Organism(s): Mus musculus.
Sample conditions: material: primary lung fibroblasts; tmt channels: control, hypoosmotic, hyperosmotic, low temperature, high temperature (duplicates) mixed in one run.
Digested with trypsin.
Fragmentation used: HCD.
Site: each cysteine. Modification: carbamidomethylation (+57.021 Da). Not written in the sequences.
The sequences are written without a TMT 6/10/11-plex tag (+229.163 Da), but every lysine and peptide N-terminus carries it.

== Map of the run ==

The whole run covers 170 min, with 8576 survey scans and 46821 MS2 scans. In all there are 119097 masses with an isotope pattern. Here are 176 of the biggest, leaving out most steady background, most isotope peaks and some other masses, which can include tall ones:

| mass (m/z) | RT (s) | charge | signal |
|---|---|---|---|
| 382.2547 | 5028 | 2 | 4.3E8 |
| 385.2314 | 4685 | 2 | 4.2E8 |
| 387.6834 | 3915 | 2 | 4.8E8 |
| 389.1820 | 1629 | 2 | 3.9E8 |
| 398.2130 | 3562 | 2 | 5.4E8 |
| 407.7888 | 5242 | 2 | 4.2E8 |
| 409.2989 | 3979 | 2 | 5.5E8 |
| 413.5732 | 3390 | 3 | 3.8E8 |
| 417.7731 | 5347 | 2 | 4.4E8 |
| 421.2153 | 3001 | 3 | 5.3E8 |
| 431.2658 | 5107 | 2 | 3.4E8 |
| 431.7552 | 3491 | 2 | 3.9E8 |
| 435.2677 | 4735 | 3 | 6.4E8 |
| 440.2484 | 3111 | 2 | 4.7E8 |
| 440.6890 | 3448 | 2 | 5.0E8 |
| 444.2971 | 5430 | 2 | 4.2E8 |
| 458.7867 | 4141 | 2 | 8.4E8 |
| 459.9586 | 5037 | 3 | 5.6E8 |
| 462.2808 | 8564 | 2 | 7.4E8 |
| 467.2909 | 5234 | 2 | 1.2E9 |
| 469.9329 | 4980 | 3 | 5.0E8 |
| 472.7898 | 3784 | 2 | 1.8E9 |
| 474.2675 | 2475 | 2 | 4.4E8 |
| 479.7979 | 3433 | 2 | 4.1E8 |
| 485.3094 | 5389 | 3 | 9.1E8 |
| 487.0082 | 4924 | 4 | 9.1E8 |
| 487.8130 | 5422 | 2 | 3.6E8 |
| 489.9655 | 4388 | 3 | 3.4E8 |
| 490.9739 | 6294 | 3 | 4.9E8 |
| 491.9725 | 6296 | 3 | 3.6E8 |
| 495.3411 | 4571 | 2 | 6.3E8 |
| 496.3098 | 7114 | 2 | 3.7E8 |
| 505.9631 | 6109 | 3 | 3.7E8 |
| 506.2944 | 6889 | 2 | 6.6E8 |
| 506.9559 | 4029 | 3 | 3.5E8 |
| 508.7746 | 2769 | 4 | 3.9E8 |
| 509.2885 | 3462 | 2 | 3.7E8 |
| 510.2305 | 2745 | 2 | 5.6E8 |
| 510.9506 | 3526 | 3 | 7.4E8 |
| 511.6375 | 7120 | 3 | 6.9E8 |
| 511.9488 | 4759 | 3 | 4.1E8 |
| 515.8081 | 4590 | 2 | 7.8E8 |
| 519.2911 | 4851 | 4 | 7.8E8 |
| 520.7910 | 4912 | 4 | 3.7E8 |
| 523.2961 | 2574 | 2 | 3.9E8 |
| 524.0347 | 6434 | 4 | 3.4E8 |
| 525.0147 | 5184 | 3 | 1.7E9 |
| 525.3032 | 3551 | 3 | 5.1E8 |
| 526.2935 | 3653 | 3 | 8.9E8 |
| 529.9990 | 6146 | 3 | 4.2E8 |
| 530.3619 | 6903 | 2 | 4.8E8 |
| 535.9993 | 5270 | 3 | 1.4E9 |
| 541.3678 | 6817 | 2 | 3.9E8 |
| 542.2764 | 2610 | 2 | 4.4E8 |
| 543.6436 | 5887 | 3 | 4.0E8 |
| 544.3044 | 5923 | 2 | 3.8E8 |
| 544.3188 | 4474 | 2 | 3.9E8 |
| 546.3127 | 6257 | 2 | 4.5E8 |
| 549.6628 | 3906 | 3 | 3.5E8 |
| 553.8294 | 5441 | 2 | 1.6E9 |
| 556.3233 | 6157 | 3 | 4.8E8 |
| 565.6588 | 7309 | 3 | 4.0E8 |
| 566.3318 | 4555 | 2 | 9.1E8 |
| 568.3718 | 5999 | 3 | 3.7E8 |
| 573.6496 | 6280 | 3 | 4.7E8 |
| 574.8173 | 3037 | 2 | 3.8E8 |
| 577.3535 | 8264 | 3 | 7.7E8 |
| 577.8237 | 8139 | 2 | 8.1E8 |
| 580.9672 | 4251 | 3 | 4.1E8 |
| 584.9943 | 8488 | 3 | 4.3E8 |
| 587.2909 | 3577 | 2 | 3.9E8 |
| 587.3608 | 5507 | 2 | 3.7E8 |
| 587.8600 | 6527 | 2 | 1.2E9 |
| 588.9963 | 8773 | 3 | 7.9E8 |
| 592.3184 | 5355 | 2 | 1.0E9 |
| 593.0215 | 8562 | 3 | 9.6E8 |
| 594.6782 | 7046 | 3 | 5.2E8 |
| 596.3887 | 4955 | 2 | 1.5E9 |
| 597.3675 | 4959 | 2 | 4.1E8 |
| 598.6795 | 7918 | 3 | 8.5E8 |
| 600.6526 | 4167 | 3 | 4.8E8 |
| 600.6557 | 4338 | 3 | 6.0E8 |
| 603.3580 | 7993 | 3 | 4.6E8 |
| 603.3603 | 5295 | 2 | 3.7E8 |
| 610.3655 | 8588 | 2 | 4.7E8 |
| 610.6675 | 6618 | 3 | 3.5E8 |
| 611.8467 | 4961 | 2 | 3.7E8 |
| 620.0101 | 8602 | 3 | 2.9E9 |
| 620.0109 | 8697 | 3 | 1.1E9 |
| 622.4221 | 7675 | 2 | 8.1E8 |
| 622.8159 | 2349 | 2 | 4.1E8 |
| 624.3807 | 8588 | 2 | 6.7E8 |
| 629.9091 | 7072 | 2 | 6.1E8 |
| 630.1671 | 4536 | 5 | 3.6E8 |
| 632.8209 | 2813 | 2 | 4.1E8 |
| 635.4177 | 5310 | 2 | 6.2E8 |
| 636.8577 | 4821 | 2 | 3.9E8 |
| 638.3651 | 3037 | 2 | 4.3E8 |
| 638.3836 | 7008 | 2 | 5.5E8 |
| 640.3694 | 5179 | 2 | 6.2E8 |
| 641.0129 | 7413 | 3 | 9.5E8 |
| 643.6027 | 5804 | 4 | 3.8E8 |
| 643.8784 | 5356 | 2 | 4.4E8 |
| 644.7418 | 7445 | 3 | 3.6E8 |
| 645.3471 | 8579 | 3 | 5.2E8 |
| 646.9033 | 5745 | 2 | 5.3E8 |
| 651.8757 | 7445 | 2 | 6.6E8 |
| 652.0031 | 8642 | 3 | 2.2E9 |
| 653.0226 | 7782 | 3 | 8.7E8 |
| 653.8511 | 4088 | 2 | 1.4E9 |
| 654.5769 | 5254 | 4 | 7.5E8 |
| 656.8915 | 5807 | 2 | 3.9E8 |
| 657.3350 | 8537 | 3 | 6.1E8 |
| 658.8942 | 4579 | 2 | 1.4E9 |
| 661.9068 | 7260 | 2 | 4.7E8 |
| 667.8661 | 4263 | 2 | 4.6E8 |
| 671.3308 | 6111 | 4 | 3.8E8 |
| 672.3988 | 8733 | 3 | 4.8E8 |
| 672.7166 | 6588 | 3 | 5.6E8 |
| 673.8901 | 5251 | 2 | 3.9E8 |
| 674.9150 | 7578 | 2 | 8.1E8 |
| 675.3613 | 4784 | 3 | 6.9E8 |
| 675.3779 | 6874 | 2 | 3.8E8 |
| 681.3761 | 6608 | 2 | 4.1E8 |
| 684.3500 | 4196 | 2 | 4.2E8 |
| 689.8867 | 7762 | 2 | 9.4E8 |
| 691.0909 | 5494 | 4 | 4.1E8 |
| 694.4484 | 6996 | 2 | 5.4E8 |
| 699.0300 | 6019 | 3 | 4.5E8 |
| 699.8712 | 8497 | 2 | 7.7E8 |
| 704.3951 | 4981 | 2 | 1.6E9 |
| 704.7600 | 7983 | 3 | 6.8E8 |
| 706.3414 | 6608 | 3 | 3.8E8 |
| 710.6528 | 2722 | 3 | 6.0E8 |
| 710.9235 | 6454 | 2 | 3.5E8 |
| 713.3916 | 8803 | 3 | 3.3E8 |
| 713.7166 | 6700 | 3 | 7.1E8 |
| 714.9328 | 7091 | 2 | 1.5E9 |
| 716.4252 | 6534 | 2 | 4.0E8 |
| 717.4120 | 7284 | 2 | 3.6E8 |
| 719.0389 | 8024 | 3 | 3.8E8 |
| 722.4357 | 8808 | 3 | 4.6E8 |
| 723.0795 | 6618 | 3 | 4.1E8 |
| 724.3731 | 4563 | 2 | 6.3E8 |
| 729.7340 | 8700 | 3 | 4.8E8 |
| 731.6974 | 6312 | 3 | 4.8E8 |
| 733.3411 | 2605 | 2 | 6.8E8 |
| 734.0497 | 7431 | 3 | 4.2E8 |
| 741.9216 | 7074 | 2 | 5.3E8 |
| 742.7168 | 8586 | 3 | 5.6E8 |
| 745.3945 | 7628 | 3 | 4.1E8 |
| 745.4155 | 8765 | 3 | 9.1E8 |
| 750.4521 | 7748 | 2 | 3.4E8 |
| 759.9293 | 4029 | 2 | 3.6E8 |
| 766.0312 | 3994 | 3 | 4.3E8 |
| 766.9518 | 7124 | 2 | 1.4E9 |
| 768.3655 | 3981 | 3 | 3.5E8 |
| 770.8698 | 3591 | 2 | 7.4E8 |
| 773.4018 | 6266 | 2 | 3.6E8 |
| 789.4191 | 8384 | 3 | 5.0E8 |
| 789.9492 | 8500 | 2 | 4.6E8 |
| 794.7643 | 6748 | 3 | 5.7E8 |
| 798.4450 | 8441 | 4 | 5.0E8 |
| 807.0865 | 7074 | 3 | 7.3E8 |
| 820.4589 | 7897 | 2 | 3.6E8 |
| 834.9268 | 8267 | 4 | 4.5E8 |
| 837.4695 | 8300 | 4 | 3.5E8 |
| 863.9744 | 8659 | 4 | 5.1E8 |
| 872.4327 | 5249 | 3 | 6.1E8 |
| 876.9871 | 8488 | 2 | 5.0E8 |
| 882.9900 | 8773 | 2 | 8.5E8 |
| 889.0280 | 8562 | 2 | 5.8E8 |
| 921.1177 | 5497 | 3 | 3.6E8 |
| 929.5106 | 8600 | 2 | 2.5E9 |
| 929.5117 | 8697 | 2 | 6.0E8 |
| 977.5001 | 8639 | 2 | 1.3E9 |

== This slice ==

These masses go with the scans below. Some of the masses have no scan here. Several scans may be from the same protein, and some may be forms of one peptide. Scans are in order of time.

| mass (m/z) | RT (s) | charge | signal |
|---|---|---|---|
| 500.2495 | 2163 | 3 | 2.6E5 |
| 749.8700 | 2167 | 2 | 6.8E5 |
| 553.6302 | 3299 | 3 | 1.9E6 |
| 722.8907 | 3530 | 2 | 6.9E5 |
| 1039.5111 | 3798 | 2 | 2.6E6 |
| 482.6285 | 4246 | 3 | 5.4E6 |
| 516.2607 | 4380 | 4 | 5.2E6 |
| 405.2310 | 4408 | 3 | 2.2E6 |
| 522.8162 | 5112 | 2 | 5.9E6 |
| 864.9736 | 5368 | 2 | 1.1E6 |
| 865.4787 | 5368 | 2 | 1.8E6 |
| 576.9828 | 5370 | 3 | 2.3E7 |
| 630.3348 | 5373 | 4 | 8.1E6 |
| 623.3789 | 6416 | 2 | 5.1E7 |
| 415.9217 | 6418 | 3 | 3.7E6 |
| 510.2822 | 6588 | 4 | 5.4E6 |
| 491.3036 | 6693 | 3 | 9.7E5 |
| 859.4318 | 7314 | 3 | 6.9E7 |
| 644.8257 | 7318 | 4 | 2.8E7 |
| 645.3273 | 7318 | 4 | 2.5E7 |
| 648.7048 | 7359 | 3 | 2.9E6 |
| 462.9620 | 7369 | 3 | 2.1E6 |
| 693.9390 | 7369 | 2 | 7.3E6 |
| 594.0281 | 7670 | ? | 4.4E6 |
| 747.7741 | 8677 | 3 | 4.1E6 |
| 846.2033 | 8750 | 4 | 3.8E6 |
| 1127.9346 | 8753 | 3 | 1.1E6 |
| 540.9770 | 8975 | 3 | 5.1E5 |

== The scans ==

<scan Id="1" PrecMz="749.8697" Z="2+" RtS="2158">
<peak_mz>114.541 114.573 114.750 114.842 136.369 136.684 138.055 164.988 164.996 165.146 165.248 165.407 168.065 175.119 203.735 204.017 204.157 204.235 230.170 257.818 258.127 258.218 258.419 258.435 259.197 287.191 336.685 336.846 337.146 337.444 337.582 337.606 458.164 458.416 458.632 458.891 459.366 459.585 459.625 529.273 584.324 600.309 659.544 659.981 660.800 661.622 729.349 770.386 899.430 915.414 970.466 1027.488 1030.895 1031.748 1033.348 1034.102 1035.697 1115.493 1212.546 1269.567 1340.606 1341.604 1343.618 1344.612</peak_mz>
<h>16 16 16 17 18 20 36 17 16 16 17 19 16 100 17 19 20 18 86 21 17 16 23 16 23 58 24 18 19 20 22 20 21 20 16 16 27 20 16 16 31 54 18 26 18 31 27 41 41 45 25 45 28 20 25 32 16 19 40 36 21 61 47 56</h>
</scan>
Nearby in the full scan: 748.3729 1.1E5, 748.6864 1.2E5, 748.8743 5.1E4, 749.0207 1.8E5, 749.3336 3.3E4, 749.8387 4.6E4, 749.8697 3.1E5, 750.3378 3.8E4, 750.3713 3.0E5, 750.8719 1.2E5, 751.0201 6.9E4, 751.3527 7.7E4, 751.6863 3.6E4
Annotated peaks: 175.119: y1, 230.170: cleaved tag, 287.191: b1, 600.309: y6, 1027.488: b9, 915.414: y9, 770.386: b6, 899.430: b7, 1212.546: y12, 584.324: b4, 729.349: y7, 970.466: b8, 259.197: a1, 1115.493: y11, 529.273: y5
Ranking: {"GPAEGEEAGPAER": "99%"}
From: Protein phosphatase 1 regulatory subunit 12C (Ppp1r12c, Q3UMT1)

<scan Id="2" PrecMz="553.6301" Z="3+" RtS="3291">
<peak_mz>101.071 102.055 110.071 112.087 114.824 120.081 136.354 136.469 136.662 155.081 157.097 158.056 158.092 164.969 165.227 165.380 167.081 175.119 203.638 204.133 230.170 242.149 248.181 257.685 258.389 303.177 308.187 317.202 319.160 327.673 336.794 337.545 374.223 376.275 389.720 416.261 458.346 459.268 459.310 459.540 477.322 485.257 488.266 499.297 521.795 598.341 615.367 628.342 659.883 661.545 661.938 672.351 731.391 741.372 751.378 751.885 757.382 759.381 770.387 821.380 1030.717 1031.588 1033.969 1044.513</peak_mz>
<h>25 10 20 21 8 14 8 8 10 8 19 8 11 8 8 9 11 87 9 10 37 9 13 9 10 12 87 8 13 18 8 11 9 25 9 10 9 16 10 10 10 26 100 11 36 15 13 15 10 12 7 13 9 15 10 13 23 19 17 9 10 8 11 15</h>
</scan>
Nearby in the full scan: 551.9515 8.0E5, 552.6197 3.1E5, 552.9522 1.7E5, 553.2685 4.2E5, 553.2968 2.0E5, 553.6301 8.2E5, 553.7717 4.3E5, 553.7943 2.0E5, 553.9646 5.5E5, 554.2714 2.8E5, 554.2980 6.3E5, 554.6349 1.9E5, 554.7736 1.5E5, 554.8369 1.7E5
Annotated peaks: 488.266: b3, 175.119: y1, 308.187: y5 2+, 230.170: cleaved tag, 485.257: y4-NH3, 112.087: imm(R-NH3), 759.381: b6, 770.387: y7-NH3, 741.372: b6-H2O, 598.341: y5-NH3, 1044.513: b9, 672.351: b5, 615.367: y5, 158.092: y1-NH3, 374.223: b2, 731.391: a6, 317.202: b1
Ranking: {"SGNPSSLGDIGNRR": "99%"}
From: Voltage-dependent L-type calcium channel subunit beta-3 (Cacnb3, P54285)

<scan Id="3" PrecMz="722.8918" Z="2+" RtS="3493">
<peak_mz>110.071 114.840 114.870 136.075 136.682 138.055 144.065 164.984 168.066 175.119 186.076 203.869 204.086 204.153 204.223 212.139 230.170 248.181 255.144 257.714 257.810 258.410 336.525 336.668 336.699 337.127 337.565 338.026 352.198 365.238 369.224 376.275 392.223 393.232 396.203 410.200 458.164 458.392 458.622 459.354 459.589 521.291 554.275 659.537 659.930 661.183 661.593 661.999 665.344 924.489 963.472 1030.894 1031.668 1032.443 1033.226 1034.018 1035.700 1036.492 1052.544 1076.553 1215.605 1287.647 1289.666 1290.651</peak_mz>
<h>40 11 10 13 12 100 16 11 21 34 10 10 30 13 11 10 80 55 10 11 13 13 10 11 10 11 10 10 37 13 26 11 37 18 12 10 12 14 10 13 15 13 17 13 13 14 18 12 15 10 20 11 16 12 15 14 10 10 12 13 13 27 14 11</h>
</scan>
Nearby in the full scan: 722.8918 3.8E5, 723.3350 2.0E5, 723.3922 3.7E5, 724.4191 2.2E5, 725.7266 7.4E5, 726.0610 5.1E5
Annotated peaks: 230.170: cleaved tag, 352.198: y3-NH3, 175.119: y1, 369.224: y3, 963.472: b7, 393.232: b1, 665.344: b4, 1076.553: b8, 136.075: imm(Y), 521.291: b2, 365.238: a1, 1052.544: y10, 924.489: y9, 255.144: y2-NH3
Ranking: {"YQSGPNSLPPR": "99%"}
From: Ataxin-2 (Atxn2, O70305)

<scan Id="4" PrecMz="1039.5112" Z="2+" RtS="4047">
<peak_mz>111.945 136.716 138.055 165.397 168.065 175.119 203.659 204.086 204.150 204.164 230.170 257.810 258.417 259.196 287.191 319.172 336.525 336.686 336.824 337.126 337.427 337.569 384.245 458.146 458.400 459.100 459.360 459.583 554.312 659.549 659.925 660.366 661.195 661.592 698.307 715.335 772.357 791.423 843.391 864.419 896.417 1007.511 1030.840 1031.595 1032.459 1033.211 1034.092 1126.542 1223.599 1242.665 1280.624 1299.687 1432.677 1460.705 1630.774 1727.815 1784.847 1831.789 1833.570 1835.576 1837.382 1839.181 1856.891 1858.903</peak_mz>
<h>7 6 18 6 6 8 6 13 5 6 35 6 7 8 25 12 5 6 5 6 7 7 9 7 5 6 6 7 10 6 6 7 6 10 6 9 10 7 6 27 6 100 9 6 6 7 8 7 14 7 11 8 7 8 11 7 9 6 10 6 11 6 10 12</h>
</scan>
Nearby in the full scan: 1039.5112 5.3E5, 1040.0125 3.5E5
Annotated peaks: 1007.511: p-CH4SO 2+, 230.170: cleaved tag, 864.419: y19-CH4SO 2+, 287.191: b1, 1223.599: y13, 319.172: y3, 1280.624: y14, 1630.774: y18-CH4SO, 554.312: b4, 772.357: y8, 715.335: y7, 384.245: b2, 259.196: a1, 175.119: y1, 1460.705: y16-CH4SO, 1299.687: b13-CH4SO, 1242.665: b12-CH4SO, 1126.542: y12, 791.423: b7-CH4SO, 698.307: y7-NH3, 843.391: y9, 896.417: y19 2+
Ranking: {"GPP(ox)GPM(ox)GPP(ox)GLAGPP(ox)GESGR": "60%", "GPP(ox)GP(ox)MGPP(ox)GLAGPP(ox)GESGR": "10%"}
From: Collagen alpha-1(I) chain (Col1a1, P11087), if the peptide is right

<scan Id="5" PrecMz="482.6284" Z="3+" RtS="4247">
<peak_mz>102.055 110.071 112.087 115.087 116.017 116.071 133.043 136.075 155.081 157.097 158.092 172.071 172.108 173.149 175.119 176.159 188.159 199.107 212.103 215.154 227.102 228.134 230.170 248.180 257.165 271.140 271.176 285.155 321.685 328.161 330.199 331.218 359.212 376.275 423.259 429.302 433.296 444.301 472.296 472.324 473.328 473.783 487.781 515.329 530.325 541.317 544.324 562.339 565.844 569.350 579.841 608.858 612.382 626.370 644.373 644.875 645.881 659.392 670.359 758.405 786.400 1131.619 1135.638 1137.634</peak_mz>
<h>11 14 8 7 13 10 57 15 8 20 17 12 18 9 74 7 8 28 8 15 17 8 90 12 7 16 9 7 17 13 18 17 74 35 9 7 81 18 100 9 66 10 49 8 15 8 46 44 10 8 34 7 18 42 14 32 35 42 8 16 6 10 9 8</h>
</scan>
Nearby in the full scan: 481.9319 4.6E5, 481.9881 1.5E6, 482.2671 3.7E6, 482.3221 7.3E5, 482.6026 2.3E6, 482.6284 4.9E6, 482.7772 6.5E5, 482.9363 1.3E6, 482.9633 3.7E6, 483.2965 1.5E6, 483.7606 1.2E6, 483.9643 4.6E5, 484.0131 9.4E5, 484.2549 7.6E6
Annotated peaks: 230.170: cleaved tag, 359.212: b1, 175.119: y1, 487.781: b4 2+, 544.324: b5 2+, 579.841: b6 2+, 158.092: y1-NH3, 331.218: a1, 102.055: imm(E), 423.259: b3 2+, 271.176: y2-NH3, 472.324: y4, 112.087: imm(R-NH3)
Ranking: {"EKEELALR": "99%"}
From: Ensconsin (Map7, O88735)
Apparently also in the isolation window: ELPGCPEGK/3 at m/z 482.27, with 376.275: y1, 433.296: y2, 472.296: b2, 562.339: y3, 569.350: b3, 626.370: b4, 659.392: y4, 786.400: b5

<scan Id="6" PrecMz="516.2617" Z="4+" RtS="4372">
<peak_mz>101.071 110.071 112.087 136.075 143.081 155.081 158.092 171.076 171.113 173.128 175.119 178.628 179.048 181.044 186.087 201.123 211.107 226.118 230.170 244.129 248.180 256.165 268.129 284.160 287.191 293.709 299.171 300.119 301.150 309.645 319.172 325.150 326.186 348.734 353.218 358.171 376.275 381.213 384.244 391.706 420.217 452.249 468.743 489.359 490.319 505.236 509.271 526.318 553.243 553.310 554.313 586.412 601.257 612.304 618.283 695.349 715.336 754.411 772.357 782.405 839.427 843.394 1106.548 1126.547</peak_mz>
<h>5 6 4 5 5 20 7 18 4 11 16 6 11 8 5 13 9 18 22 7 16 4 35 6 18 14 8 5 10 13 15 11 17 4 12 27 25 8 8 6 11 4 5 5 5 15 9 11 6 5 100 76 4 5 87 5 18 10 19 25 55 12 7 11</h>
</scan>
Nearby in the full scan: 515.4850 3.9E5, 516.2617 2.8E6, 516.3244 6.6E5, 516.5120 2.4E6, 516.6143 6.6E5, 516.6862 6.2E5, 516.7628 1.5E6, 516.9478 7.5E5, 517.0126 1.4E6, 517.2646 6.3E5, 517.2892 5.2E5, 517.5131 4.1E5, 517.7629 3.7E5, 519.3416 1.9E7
Annotated peaks: 554.313: b4, 618.283: y6, 839.427: b7, 268.129: int(PP(ox)G), 358.171: y7 2+, 782.405: b6, 230.170: cleaved tag, 155.081: int(GP), 772.357: y8, 226.118: int(AGP), 287.191: b1, 171.076: int(P(ox)G), 715.336: y7, 175.119: y1, 319.172: y3, 505.236: y5, 309.645: y6 2+, 843.394: y9, 325.150: int(GPP(ox)G), 1126.547: y12, 526.318: a4, 754.411: a6, 211.107: int(PP(ox)), 509.271: int(PP(ox)GLAG), 299.171: int(GLAG), 381.213: int(PP(ox)GL), 384.244: b2, 158.092: y1-NH3, 1106.548: b10, 284.160: int(P(ox)GL), 553.243: int(PP(ox)GPMG), 300.119: int(P(ox)GE), 143.081: int(P(ox)G-CO), 612.304: y13 2+, 601.257: y6-NH3, 112.087: imm(R-NH3), 171.113: int(GL), 452.249: int(PP(ox)GLA)
Ranking: {"GPP(ox)GPMGPP(ox)GLAGPP(ox)GESGR": "70%"}
From: Collagen alpha-1(I) chain (Col1a1, P11087), if the peptide is right

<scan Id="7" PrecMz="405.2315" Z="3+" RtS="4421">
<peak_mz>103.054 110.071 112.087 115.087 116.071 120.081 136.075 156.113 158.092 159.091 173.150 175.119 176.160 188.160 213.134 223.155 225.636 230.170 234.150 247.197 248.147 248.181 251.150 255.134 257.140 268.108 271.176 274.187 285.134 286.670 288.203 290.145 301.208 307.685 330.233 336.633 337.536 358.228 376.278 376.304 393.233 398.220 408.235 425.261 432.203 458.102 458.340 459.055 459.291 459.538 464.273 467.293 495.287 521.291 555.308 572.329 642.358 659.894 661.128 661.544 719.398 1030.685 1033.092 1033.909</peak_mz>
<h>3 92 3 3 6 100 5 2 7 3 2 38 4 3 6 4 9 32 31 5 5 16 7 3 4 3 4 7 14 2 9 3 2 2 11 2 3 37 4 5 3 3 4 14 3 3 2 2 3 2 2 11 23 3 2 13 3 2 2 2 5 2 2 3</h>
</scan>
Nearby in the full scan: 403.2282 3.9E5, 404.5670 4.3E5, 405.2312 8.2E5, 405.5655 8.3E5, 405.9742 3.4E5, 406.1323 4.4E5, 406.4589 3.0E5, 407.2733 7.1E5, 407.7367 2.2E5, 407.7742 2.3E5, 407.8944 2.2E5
Annotated peaks: 120.081: imm(F), 110.071: imm(H), 175.119: y1, 358.228: b1, 230.170: cleaved tag, 495.287: b2, 425.261: y3, 285.134: int(HF), 572.329: y4, 330.233: a1, 467.293: a2, 288.203: y2, 158.092: y1-NH3, 251.150: int(HL), 213.134: y3 2+, 248.147: b2 2+, 719.398: y5, 408.235: y3-NH3, 223.155: int(HL-CO), 257.140: int(HF-CO), 271.176: y2-NH3, 642.358: b3, 112.087: imm(R-NH3), 432.203: int(HFF), 398.220: int(FHL), 286.670: y4 2+, 555.308: y4-NH3
Ranking: {"QHFFHLR": "99%"}
From: Cell migration-inducing and hyaluronan-binding protein (Cemip, Q8BI06)

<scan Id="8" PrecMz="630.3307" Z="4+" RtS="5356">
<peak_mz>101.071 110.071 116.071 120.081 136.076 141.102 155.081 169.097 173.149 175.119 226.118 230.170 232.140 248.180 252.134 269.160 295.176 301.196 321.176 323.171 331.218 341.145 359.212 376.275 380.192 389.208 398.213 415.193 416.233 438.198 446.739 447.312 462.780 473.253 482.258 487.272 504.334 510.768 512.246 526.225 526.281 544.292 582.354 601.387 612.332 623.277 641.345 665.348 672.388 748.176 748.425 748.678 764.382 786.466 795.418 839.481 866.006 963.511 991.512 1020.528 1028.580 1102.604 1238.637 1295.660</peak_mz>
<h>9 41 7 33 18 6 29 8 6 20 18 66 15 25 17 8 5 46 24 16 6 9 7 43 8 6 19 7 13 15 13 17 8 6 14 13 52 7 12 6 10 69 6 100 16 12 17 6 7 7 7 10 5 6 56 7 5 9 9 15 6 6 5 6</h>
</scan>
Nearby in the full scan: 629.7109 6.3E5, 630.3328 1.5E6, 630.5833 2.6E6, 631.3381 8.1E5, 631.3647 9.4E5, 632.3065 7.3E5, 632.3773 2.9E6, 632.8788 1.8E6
Annotated peaks: 601.387: y4, 544.292: b4, 230.170: cleaved tag, 795.418: b7, 504.334: y3, 301.196: y4 2+, 376.275: y1, 120.081: imm(F), 155.081: int(GP), 226.118: int(QP), 641.345: b5, 447.312: y2, 252.134: int(GPP), 323.171: int(AGPP), 612.332: y11 2+, 438.198: int(PPGAD), 1020.528: b10, 416.233: b2, 487.272: b3, 526.281: b4-H2O, 341.145: int(PGAD), 963.511: b9, 101.071: imm(Q), 380.192: int(PGPAG), 169.097: int(PA), 141.102: int(PA-CO), 786.466: y6, 526.225: int(PGADGQ), 1295.660: b13, 1238.637: b12
Ranking: {"GEAGPPGPAGFAGPPGADGQPGAK": "99%"}
From: Collagen alpha-1(I) chain (Col1a1, P11087)

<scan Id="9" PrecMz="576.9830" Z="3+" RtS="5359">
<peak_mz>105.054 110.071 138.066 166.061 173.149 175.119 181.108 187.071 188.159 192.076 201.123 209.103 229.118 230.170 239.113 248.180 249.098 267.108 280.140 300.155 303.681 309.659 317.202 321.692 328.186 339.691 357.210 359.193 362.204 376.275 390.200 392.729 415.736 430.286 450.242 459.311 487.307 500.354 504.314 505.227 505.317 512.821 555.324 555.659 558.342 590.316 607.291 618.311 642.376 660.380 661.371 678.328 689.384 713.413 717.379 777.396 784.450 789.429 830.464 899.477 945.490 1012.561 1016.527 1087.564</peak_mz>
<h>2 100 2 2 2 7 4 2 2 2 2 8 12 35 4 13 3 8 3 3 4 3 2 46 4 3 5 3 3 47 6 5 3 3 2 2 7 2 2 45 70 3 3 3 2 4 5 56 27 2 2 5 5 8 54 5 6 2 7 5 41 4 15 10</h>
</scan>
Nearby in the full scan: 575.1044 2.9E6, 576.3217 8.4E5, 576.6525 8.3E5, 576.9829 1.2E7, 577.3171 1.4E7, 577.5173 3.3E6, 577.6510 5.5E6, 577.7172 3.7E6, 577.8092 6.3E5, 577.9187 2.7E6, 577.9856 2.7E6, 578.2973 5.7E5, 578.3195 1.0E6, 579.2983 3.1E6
Annotated peaks: 110.071: imm(H), 505.317: y2, 618.311: b3, 717.379: b4, 376.275: y1, 321.692: y3 2+, 505.227: b2, 945.490: b6, 230.170: cleaved tag, 642.376: y3, 1016.527: b7, 229.118: int(DL), 1087.564: b8, 713.413: y4, 209.103: int(AH), 267.108: int(HE), 830.464: b5, 487.307: y2-H2O, 784.450: y5, 390.200: b1, 899.477: y6, 689.384: a4, 357.210: y4 2+, 392.729: y5 2+, 590.316: a3, 1012.561: y7, 239.113: int(HE-CO), 328.186: int(DLV), 181.108: int(AH-CO), 362.204: a1, 249.098: int(HE-H2O), 280.140: int(AAH), 300.155: int(LDA), 187.071: int(DA), 201.123: int(DL-CO), 450.242: y6 2+, 661.371: y10-H2O 2+
Ranking: {"CDLVLDAAHEK": "99%"}
From: Ataxin-2 (Atxn2, O70305)

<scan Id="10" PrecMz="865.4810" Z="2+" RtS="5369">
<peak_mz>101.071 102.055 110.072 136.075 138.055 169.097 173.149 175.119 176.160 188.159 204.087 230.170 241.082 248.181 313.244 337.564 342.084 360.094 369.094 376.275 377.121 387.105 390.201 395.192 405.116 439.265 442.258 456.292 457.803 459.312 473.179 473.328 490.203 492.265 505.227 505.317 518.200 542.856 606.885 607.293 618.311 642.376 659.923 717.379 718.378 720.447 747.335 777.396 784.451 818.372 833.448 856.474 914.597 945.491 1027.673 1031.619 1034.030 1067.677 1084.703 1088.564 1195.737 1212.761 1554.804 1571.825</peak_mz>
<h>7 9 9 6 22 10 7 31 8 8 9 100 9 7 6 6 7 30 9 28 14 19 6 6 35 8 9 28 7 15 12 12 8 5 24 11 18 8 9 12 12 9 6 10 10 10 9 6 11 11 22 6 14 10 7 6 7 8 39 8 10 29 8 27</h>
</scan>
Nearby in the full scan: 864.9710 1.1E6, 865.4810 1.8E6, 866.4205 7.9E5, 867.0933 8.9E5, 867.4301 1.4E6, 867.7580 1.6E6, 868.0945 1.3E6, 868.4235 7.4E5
Annotated peaks: 230.170: cleaved tag, 376.275: y1, 505.227: b2, 618.311: b3, 784.451: y5, 505.317: y2, 945.491: b6, 718.378: b4 isotope, 717.379: b4, 642.376: y3, 110.072: imm(H), 102.055: imm(E), 390.201: b1
Ranking: {"CDLVLDAAHEK as its M+1 isotope": "90%"}
From: Ataxin-2 (Atxn2, O70305)

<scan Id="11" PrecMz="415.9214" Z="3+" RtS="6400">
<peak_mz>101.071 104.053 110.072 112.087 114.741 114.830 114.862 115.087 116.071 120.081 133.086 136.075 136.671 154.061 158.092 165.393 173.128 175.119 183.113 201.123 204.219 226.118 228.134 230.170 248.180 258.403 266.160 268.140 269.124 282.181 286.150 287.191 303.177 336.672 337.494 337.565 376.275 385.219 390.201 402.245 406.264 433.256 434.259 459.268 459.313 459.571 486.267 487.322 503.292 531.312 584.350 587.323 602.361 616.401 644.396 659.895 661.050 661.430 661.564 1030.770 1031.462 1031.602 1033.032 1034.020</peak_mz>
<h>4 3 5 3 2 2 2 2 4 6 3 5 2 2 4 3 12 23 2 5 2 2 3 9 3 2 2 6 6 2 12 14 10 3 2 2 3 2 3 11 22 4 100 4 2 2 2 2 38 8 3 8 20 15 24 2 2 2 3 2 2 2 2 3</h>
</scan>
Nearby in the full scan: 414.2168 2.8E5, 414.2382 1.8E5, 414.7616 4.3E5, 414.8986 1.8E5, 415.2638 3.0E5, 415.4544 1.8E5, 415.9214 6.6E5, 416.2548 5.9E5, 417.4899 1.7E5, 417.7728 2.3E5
Annotated peaks: 434.259: b2, 503.292: y4, 644.396: b4, 175.119: y1, 406.264: a2, 602.361: y5, 616.401: a4, 287.191: b1, 173.128: int(VT-CO), 286.150: y2-NH3, 402.245: y3, 303.177: y2, 230.170: cleaved tag, 531.312: b3, 120.081: imm(F), 201.123: int(VT), 101.071: imm(Q), 158.092: y1-NH3, 228.134: int(VQ), 584.350: y5-H2O, 112.087: imm(R-NH3), 183.113: int(VT-H2O), 486.267: y4-NH3, 385.219: y3-NH3
Ranking: {"GFPLVTVQR": "99%"}
From: Leucyl-cystinyl aminopeptidase (Lnpep, Q8C129)

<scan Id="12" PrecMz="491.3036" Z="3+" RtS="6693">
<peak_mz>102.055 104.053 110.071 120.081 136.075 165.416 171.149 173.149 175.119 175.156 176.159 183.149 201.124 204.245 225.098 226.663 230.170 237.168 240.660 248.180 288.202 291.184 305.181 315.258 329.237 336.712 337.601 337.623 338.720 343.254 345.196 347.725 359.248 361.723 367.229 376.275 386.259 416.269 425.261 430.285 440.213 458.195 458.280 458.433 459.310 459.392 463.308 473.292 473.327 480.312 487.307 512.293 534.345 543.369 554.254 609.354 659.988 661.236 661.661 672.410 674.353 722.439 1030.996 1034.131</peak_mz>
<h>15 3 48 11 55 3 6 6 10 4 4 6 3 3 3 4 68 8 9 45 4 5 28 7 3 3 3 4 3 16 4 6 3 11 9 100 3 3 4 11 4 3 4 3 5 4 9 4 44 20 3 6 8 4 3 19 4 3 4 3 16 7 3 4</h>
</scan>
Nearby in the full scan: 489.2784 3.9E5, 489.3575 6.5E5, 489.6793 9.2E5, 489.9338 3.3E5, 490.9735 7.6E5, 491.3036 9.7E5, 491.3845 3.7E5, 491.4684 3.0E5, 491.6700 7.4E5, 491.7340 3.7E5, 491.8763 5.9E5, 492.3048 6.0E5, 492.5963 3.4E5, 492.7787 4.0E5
Annotated peaks: -
Ranking: no confident match

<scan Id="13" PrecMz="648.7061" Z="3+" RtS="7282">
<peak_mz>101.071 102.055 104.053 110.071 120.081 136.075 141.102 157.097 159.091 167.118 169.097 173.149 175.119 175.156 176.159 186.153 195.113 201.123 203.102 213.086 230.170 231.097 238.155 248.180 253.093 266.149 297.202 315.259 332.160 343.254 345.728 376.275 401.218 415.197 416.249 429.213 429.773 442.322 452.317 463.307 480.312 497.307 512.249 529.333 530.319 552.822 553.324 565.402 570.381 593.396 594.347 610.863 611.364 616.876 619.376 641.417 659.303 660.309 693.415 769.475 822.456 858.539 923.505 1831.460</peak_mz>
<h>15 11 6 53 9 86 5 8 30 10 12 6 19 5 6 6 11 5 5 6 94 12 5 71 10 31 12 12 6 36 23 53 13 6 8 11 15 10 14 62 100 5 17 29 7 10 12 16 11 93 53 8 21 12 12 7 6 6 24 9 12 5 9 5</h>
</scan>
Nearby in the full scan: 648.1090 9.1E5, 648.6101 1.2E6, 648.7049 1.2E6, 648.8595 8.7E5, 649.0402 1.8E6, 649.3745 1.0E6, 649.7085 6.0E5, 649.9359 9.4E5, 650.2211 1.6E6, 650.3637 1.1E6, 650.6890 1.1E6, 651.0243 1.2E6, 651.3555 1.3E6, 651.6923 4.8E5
Annotated peaks: 480.312: b2, 230.170: cleaved tag, 593.396: b3, 136.075: imm(Y), 463.307: y2, 594.347: y3, 376.275: y1, 110.071: imm(H), 343.254: b1, 266.149: int(PPA), 693.415: y4, 345.728: b4 2+, 565.402: a3, 429.773: b6 2+, 452.317: a2, 297.202: b3 2+, 315.259: a1, 822.456: y5, 169.097: int(PA), 231.097: int(TE), 553.324: b8-H2O 2+ isotope, 195.113: int(PP), 429.213: int(PPAY), 102.055: imm(E), 167.118: int(PP-CO), 552.822: b8-H2O 2+, 923.505: y6, 659.303: int(PPAYTE), 213.086: int(TE-H2O), 104.053: imm(M), 332.160: int(PAY), 203.102: int(TE-CO), 858.539: b6, 141.102: int(PA-CO)
Ranking: {"LHIPPAYTEVMSK": "99%"}
From: TBC1 domain family member 8B (Tbc1d8b, A3KGB4)

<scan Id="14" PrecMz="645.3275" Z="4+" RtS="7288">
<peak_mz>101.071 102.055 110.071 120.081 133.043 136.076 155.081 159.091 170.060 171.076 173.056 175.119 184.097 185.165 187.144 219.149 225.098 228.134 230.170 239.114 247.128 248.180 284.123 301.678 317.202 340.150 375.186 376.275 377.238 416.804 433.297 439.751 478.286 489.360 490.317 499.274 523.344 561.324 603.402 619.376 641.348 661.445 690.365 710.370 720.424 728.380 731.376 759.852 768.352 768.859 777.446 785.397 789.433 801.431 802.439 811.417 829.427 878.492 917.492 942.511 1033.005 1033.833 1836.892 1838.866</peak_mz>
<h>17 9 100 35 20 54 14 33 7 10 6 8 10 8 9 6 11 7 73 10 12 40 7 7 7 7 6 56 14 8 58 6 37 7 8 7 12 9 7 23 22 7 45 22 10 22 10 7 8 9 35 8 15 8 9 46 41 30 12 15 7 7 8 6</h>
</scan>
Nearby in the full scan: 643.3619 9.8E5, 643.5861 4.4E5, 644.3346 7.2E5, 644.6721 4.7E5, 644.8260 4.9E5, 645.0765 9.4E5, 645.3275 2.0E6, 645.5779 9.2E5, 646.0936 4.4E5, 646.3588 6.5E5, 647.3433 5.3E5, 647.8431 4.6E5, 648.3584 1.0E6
Annotated peaks: 110.071: imm(H), 230.170: cleaved tag, 433.297: y2, 376.275: y1, 136.076: imm(Y), 811.417: b5-H2O, 829.427: b5, 478.286: b2, 777.446: y5, 120.081: imm(F), 159.091: imm(W), 878.492: y6, 619.376: y3, 710.370: b4-H2O, 641.348: b3, 728.380: b4, 133.043: imm(C(cam)), 942.511: b6, 377.238: b1, 225.098: int(SH), 720.424: y4, 239.114: int(HT), 802.439: a5 isotope, 768.859: y12 2+ isotope, 801.431: a5, 768.352: y12 2+, 301.678: y3-NH3 2+, 499.274: y7-H2O 2+, 759.852: y12-NH3 2+, 173.056: int(DG), 439.751: y6 2+, 1838.866: b15-H2O
Ranking: {"FTYSTLVDGCTSHTGTWGK as its M+2 isotope": "99%"}
From: Collagen alpha-1(I) chain (Col1a1, P11087)

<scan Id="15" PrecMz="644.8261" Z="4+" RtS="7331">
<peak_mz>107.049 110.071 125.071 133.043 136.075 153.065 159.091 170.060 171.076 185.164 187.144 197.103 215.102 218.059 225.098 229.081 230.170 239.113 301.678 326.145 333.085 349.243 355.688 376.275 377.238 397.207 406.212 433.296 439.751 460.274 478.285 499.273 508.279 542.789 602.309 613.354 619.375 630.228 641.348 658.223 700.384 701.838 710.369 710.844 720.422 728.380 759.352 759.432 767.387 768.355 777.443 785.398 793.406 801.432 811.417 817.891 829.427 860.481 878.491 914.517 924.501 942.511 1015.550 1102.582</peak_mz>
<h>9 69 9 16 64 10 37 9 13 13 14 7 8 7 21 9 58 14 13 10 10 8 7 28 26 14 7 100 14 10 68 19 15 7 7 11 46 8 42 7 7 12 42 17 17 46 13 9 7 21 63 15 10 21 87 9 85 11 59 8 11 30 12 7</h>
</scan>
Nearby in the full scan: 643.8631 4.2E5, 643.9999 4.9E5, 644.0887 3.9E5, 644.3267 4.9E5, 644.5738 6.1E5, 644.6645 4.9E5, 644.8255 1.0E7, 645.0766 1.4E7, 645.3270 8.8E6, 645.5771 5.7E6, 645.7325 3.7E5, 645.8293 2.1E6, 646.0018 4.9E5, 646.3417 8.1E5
Annotated peaks: 433.296: y2, 811.417: b5-H2O, 829.427: b5, 110.071: imm(H), 478.285: b2, 136.075: imm(Y), 777.443: y5, 878.491: y6, 230.170: cleaved tag, 728.380: b4, 619.375: y3, 641.348: b3, 710.369: b4-H2O, 159.091: imm(W), 942.511: b6, 376.275: y1, 377.238: b1, 225.098: int(SH), 768.355: y12 2+, 801.432: a5, 499.273: y7-H2O 2+, 710.844: y11 2+, 720.422: y4, 133.043: imm(C(cam)), 508.279: y7 2+, 239.113: int(HT), 439.751: y6 2+, 301.678: y3-NH3 2+, 759.352: y12-H2O 2+, 701.838: y11-H2O 2+, 1015.550: y7, 924.501: b6-H2O, 613.354: a3, 860.481: y6-H2O, 333.085: int(DGC), 326.145: int(TSH), 460.274: b2-H2O, 759.432: y5-H2O, 817.891: y13 2+, 914.517: a6, 349.243: a1, 215.102: int(VD), 700.384: a4, 1102.582: y8, 197.103: int(SH-CO), 542.789: y8-H2O 2+, 218.059: int(GC)
Ranking: {"FTYSTLVDGCTSHTGTWGK": "99%"}
From: Collagen alpha-1(I) chain (Col1a1, P11087)

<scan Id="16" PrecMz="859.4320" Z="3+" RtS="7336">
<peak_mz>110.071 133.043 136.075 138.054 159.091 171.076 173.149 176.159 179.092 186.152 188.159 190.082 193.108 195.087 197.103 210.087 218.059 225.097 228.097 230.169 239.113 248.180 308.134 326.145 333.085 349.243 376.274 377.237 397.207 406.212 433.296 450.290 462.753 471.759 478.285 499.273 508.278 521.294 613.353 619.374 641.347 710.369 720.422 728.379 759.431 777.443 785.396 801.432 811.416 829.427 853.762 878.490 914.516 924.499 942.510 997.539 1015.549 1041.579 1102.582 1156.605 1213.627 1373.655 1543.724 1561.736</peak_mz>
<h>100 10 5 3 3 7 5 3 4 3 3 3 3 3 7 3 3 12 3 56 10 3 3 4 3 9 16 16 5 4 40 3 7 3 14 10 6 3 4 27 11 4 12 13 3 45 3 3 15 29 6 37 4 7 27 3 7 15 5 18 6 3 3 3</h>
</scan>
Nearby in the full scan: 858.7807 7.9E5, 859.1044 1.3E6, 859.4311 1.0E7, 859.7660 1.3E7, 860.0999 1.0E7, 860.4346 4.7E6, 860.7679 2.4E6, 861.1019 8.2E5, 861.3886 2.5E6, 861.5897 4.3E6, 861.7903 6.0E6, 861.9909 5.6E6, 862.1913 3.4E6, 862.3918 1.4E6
The same neutral mass as scan 15, in a different charge state and at about the same time. Recurring here: that scan's y2, y3, y4, y5, y6, y7, y7 2+ and y8.
Annotated peaks: 110.071: imm(H), 230.169: cleaved tag, 777.443: y5, 433.296: y2, 878.490: y6, 829.427: b5, 942.510: b6, 619.374: y3, 1156.605: b8, 377.237: b1, 376.274: y1, 811.416: b5-H2O, 1041.579: b7, 478.285: b2, 728.379: b4, 720.422: y4, 225.097: int(SH), 641.347: b3, 499.273: y7-H2O 2+, 239.113: int(HT), 133.043: imm(C(cam)), 349.243: a1, 197.103: int(SH-CO), 924.499: b6-H2O, 1015.549: y7, 508.278: y7 2+, 1213.627: b9, 853.762: p-NH3 3+, 1102.582: y8, 136.075: imm(Y), 914.516: a6, 326.145: int(TSH), 710.369: b4-H2O, 613.353: a3, 759.431: y5-H2O, 159.091: imm(W), 801.432: a5, 308.134: int(TSH-H2O), 1373.655: b10, 1543.724: b12-H2O, 997.539: y7-H2O, 218.059: int(GC), 333.085: int(DGC), 450.290: a2, 1561.736: b12
Ranking: {"FTYSTLVDGCTSHTGTWGK": "99%"}
From: Collagen alpha-1(I) chain (Col1a1, P11087)

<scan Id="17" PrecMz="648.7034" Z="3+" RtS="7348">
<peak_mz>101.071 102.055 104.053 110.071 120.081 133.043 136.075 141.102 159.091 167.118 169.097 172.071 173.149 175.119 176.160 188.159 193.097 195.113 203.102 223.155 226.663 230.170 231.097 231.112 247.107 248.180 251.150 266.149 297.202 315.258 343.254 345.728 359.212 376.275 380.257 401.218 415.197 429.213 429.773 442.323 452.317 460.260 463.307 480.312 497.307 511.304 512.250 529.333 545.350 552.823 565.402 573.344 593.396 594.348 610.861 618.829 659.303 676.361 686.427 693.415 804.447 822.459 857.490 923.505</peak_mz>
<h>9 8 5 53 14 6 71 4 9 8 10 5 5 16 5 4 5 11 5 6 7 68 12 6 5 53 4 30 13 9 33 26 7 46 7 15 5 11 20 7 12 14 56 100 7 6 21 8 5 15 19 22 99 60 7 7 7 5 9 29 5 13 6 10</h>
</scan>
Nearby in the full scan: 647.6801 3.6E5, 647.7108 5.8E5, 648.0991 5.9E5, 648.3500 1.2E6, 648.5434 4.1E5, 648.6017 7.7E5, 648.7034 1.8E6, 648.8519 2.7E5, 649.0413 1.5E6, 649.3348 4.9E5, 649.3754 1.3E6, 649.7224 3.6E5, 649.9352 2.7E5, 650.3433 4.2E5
Same precursor as scan 13. Shared peaks include that scan's b4 2+, b6 2+, y1, y2, y3, y4, y5 and y6.
Annotated peaks: 480.312: b2, 593.396: b3, 136.075: imm(Y), 230.170: cleaved tag, 594.348: y3, 463.307: y2, 110.071: imm(H), 376.275: y1, 343.254: b1, 266.149: int(PPA), 693.415: y4, 345.728: b4 2+, 429.773: b6 2+, 565.402: a3, 552.823: b8-H2O 2+, 297.202: b3 2+, 822.459: y5, 231.097: int(TE), 452.317: a2, 429.213: int(PPAY), 195.113: int(PP), 923.505: y6, 169.097: int(PA), 315.258: a1, 102.055: imm(E), 167.118: int(PP-CO), 618.829: y9-H2O 2+, 659.303: int(PPAYTE), 511.304: b7 2+, 223.155: y2-H2O 2+, 676.361: y10 2+, 203.102: int(TE-CO), 804.447: y5-H2O, 104.053: imm(M), 141.102: int(PA-CO), 251.150: int(HI)
Ranking: {"LHIPPAYTEVMSK": "99%"}
From: TBC1 domain family member 8B (Tbc1d8b, A3KGB4)

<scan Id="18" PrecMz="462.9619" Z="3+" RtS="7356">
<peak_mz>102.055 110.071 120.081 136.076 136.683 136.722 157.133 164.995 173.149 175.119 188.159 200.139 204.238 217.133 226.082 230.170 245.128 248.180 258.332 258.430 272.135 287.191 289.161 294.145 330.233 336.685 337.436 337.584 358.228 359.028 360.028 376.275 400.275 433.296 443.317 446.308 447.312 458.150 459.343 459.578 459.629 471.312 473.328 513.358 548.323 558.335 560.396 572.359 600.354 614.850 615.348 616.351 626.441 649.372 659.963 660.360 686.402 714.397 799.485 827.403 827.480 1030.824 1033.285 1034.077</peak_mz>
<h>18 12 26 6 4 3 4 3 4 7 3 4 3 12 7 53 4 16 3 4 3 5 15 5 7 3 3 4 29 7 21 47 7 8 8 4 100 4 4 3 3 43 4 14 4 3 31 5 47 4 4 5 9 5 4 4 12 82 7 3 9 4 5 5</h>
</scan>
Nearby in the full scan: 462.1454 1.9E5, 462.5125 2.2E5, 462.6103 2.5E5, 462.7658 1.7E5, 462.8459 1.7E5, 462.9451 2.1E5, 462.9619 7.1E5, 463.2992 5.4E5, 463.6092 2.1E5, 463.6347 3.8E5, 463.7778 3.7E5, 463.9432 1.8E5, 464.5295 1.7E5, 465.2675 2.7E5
Annotated peaks: 447.312: y2, 714.397: b5, 230.170: cleaved tag, 376.275: y1, 600.354: b4, 471.312: b3, 560.396: y3, 358.228: b2, 102.055: imm(E), 686.402: a5, 827.480: b6, 443.317: a3, 799.485: a6, 330.233: a2, 287.191: b1, 572.359: a4
Ranking: {"GAIENLLAK": "99%"}
From: E3 ubiquitin-protein ligase TRIM33 (Trim33, Q99PP7)

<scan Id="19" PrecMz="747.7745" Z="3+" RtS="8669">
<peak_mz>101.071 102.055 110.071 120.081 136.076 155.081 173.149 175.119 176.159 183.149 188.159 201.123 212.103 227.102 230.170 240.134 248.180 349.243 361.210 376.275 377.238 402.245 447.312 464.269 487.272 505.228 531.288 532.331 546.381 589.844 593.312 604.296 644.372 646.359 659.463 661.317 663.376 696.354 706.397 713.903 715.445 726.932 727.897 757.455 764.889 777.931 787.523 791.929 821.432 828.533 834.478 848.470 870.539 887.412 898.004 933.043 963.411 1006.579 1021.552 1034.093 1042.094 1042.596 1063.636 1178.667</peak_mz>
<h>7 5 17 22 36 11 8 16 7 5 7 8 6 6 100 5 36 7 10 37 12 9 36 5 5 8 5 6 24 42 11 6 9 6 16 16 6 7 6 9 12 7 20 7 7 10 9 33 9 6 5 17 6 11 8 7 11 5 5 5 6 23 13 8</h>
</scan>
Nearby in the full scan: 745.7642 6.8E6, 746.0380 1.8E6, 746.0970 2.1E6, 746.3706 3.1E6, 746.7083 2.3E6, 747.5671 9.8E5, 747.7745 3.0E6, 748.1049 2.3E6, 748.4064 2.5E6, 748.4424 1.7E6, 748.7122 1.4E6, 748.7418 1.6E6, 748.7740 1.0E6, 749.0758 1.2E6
Annotated peaks: 230.170: cleaved tag, 589.844: b6 2+, 376.275: y1, 447.312: y2, 791.929: b9 2+, 546.381: y3, 120.081: imm(F), 727.897: b8 2+, 848.470: b10 2+, 659.463: y4, 377.238: b1, 593.312: b3, 787.523: y5, 898.004: b11 2+, 349.243: a1, 101.071: imm(Q), 933.043: y12 2+, 532.331: b5 2+, 663.376: b7 2+, 706.397: b4, 102.055: imm(E), 464.269: b2
Ranking: {"FSELKDFEQLVAK": "99%"}
From: TBC1 domain family member 8B (Tbc1d8b, A3KGB4)

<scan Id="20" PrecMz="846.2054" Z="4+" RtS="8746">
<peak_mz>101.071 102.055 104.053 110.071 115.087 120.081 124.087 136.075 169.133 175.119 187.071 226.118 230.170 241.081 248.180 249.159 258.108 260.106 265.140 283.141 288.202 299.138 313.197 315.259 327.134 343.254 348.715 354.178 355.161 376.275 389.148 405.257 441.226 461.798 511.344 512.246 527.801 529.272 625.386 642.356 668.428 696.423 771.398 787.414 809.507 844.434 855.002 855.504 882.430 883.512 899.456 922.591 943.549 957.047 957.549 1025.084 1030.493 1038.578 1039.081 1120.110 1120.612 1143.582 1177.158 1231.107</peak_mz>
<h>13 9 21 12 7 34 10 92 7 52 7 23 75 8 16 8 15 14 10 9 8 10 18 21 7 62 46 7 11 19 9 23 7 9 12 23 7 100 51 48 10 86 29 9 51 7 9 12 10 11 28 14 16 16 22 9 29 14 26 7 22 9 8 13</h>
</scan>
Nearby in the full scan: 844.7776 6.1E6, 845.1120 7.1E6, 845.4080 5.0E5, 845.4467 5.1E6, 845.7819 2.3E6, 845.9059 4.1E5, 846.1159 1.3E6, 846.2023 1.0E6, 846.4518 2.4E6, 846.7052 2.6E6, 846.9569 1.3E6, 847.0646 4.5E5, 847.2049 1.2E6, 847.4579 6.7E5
Annotated peaks: 529.272: y4, 136.075: imm(Y), 696.423: b5, 230.170: cleaved tag, 343.254: b1, 175.119: y1, 625.386: b4, 809.507: b6, 642.356: y5, 120.081: imm(F), 771.398: y6, 1030.493: y8, 899.456: y7, 1039.081: b15 2+ isotope, 512.246: y4-NH3, 226.118: int(PQ), 957.549: b14 2+ isotope, 315.259: a1, 104.053: imm(M), 957.047: b14 2+, 258.108: int(QE), 260.106: int(MQ), 1038.578: b15 2+, 922.591: b7, 101.071: imm(Q), 855.504: b12 2+ isotope, 511.344: b3, 883.512: b13 2+, 355.161: int(PQE), 882.430: y7-NH3, 299.138: int(YY-CO), 668.428: a5, 265.140: y4 2+, 855.002: b12 2+, 389.148: int(MQE), 102.055: imm(E), 1143.582: y9, 283.141: int(PAN), 187.071: int(GE), 327.134: int(YY), 1120.110: b16 2+, 354.178: int(PANA), 441.226: y7-H2O 2+
Ranking: {"LPANALLGEENKGFYYLMQELPQER": "99%"}
From: Long-chain specific acyl-CoA dehydrogenase, mitochondrial (Acadl, P51174)

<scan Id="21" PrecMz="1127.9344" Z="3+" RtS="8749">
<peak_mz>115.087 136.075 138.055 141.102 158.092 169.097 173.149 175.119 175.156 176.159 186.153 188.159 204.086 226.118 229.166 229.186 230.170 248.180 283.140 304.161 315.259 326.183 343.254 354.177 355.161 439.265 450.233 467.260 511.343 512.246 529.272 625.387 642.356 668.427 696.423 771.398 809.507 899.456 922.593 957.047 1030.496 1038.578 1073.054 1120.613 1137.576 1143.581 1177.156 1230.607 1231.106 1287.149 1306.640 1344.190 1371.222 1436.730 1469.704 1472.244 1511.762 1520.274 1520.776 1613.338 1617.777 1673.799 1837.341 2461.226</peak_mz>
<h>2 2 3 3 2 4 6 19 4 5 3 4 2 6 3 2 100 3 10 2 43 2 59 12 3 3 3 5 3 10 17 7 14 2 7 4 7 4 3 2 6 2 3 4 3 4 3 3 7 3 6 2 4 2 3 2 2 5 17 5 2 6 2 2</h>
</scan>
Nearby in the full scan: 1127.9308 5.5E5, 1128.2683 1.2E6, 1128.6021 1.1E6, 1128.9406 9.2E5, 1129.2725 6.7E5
Same neutral mass as scan 20, in a different charge state and at about the same time. The peaks in common include that scan's b15 2+, y1, y4, y5, y6, y7, y8 and y9.
Annotated peaks: 230.170: cleaved tag, 343.254: b1, 315.259: a1, 175.119: y1, 529.272: y4, 1520.776: y24 2+ isotope, 642.356: y5, 354.177: int(PANA), 512.246: y4-NH3, 283.140: int(PAN), 696.423: b5, 625.387: b4, 809.507: b6, 1030.496: y8, 226.118: int(PQ), 1306.640: y10, 1673.799: y13, 1520.274: y24 2+, 467.260: int(PANAL), 1143.581: y9, 899.456: y7, 169.097: int(PA), 771.398: y6, 1469.704: y11, 922.593: b7, 511.343: b3, 141.102: int(PA-CO), 1073.054: y15 2+, 1287.149: y19 2+, 355.161: int(PQE), 450.233: y7 2+, 1137.576: y16 2+, 1230.607: y18 2+, 957.047: b14 2+, 1511.762: y24-NH3 2+, 136.075: imm(Y), 1038.578: b15 2+, 668.427: a5, 158.092: y1-NH3, 304.161: y2
Ranking: {"LPANALLGEENKGFYYLMQELPQER": "99%"}
From: Long-chain specific acyl-CoA dehydrogenase, mitochondrial (Acadl, P51174)

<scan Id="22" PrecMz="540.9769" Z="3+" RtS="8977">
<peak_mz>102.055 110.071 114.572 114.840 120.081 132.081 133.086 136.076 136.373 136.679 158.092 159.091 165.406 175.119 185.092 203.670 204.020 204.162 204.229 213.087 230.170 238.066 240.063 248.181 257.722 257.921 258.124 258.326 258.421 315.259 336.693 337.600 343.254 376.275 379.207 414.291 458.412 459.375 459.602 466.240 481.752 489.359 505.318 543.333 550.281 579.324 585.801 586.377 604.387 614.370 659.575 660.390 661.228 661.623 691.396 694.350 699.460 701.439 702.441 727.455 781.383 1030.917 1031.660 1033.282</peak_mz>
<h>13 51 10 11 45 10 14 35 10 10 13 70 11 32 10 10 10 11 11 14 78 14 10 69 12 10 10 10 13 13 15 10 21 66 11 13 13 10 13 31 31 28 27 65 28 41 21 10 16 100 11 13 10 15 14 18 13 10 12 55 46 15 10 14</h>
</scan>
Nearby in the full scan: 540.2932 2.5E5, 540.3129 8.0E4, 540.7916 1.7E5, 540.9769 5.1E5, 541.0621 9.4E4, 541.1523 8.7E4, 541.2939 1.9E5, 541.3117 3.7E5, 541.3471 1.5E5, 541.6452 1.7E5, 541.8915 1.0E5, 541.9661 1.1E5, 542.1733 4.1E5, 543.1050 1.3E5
Annotated peaks: 614.370: b4, 230.170: cleaved tag, 543.333: b3, 727.455: b5, 781.383: y7, 120.081: imm(F), 579.324: y5, 175.119: y1, 466.240: y4, 343.254: b1, 694.350: y6, 102.055: imm(E), 315.259: a1, 699.460: a5, 158.092: y1-NH3, 414.291: b2, 379.207: y3, 586.377: a4
Ranking: {"IAEALLSDLSGFR": "99%"}
From: Cytoplasmic dynein 2 heavy chain 1 (Dync2h1, Q45VK7)

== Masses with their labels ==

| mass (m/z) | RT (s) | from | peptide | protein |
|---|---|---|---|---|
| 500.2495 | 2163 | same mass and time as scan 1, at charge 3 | GPAEGEEAGPAER | Ppp1r12c |
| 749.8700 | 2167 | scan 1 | GPAEGEEAGPAER | Ppp1r12c |
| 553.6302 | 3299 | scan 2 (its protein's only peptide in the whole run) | SGNPSSLGDIGNRR | Cacnb3 (rests on one peptide) |
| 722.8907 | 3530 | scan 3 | YQSGPNSLPPR | Atxn2 |
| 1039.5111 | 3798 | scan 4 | GPP(ox)GPM(ox)GPP(ox)GLAGPP(ox)GESGR (uncertain) | Col1a1, if the peptide is right |
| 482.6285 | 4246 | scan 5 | EKEELALR | Map7 |
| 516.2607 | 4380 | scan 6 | GPP(ox)GPMGPP(ox)GLAGPP(ox)GESGR (uncertain) | Col1a1, if the peptide is right |
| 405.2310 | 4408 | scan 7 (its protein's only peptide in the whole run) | QHFFHLR | Cemip (rests on one peptide) |
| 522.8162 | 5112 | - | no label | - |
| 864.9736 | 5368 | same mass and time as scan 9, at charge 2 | CDLVLDAAHEK | Atxn2 |
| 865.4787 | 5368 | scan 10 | CDLVLDAAHEK as its M+1 isotope | Atxn2 |
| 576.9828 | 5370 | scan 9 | CDLVLDAAHEK | Atxn2 |
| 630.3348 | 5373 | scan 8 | GEAGPPGPAGFAGPPGADGQPGAK | Col1a1 |
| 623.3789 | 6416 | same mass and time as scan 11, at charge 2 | GFPLVTVQR | Lnpep |
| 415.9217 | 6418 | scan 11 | GFPLVTVQR | Lnpep |
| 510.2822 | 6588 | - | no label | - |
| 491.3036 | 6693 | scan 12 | no label | - |
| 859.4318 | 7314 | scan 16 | FTYSTLVDGCTSHTGTWGK | Col1a1 |
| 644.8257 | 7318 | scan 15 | FTYSTLVDGCTSHTGTWGK | Col1a1 |
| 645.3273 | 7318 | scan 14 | FTYSTLVDGCTSHTGTWGK as its M+2 isotope | Col1a1 |
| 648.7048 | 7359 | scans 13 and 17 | LHIPPAYTEVMSK | Tbc1d8b |
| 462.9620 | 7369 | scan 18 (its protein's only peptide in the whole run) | GAIENLLAK | Trim33 (rests on one peptide) |
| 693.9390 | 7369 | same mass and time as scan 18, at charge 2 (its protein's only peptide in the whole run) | GAIENLLAK | Trim33 (rests on one peptide) |
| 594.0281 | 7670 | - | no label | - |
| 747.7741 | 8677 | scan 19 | FSELKDFEQLVAK | Tbc1d8b |
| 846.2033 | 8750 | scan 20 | LPANALLGEENKGFYYLMQELPQER | Acadl |
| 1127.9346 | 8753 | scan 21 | LPANALLGEENKGFYYLMQELPQER | Acadl |
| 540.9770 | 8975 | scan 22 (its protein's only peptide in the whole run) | IAEALLSDLSGFR | Dync2h1 (rests on one peptide) |

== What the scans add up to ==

- Scans 3, 9 and 10: 2 peptides of Ataxin-2 (Atxn2, O70305). These scans cover residues 271-281 and 536-546 of its 1285 residues.
- Scans 8, 14, 15 and 16: 2 peptides of Collagen alpha-1(I) chain (Col1a1, P11087). These scans cover residues 792-815 and 1395-1413 of its 1453 residues. Scans 4 and 6 may belong here too.
- Scans 13, 17 and 19: 2 peptides of TBC1 domain family member 8B (Tbc1d8b, A3KGB4). These scans cover residues 371-383 and 904-916 of its 1114 residues.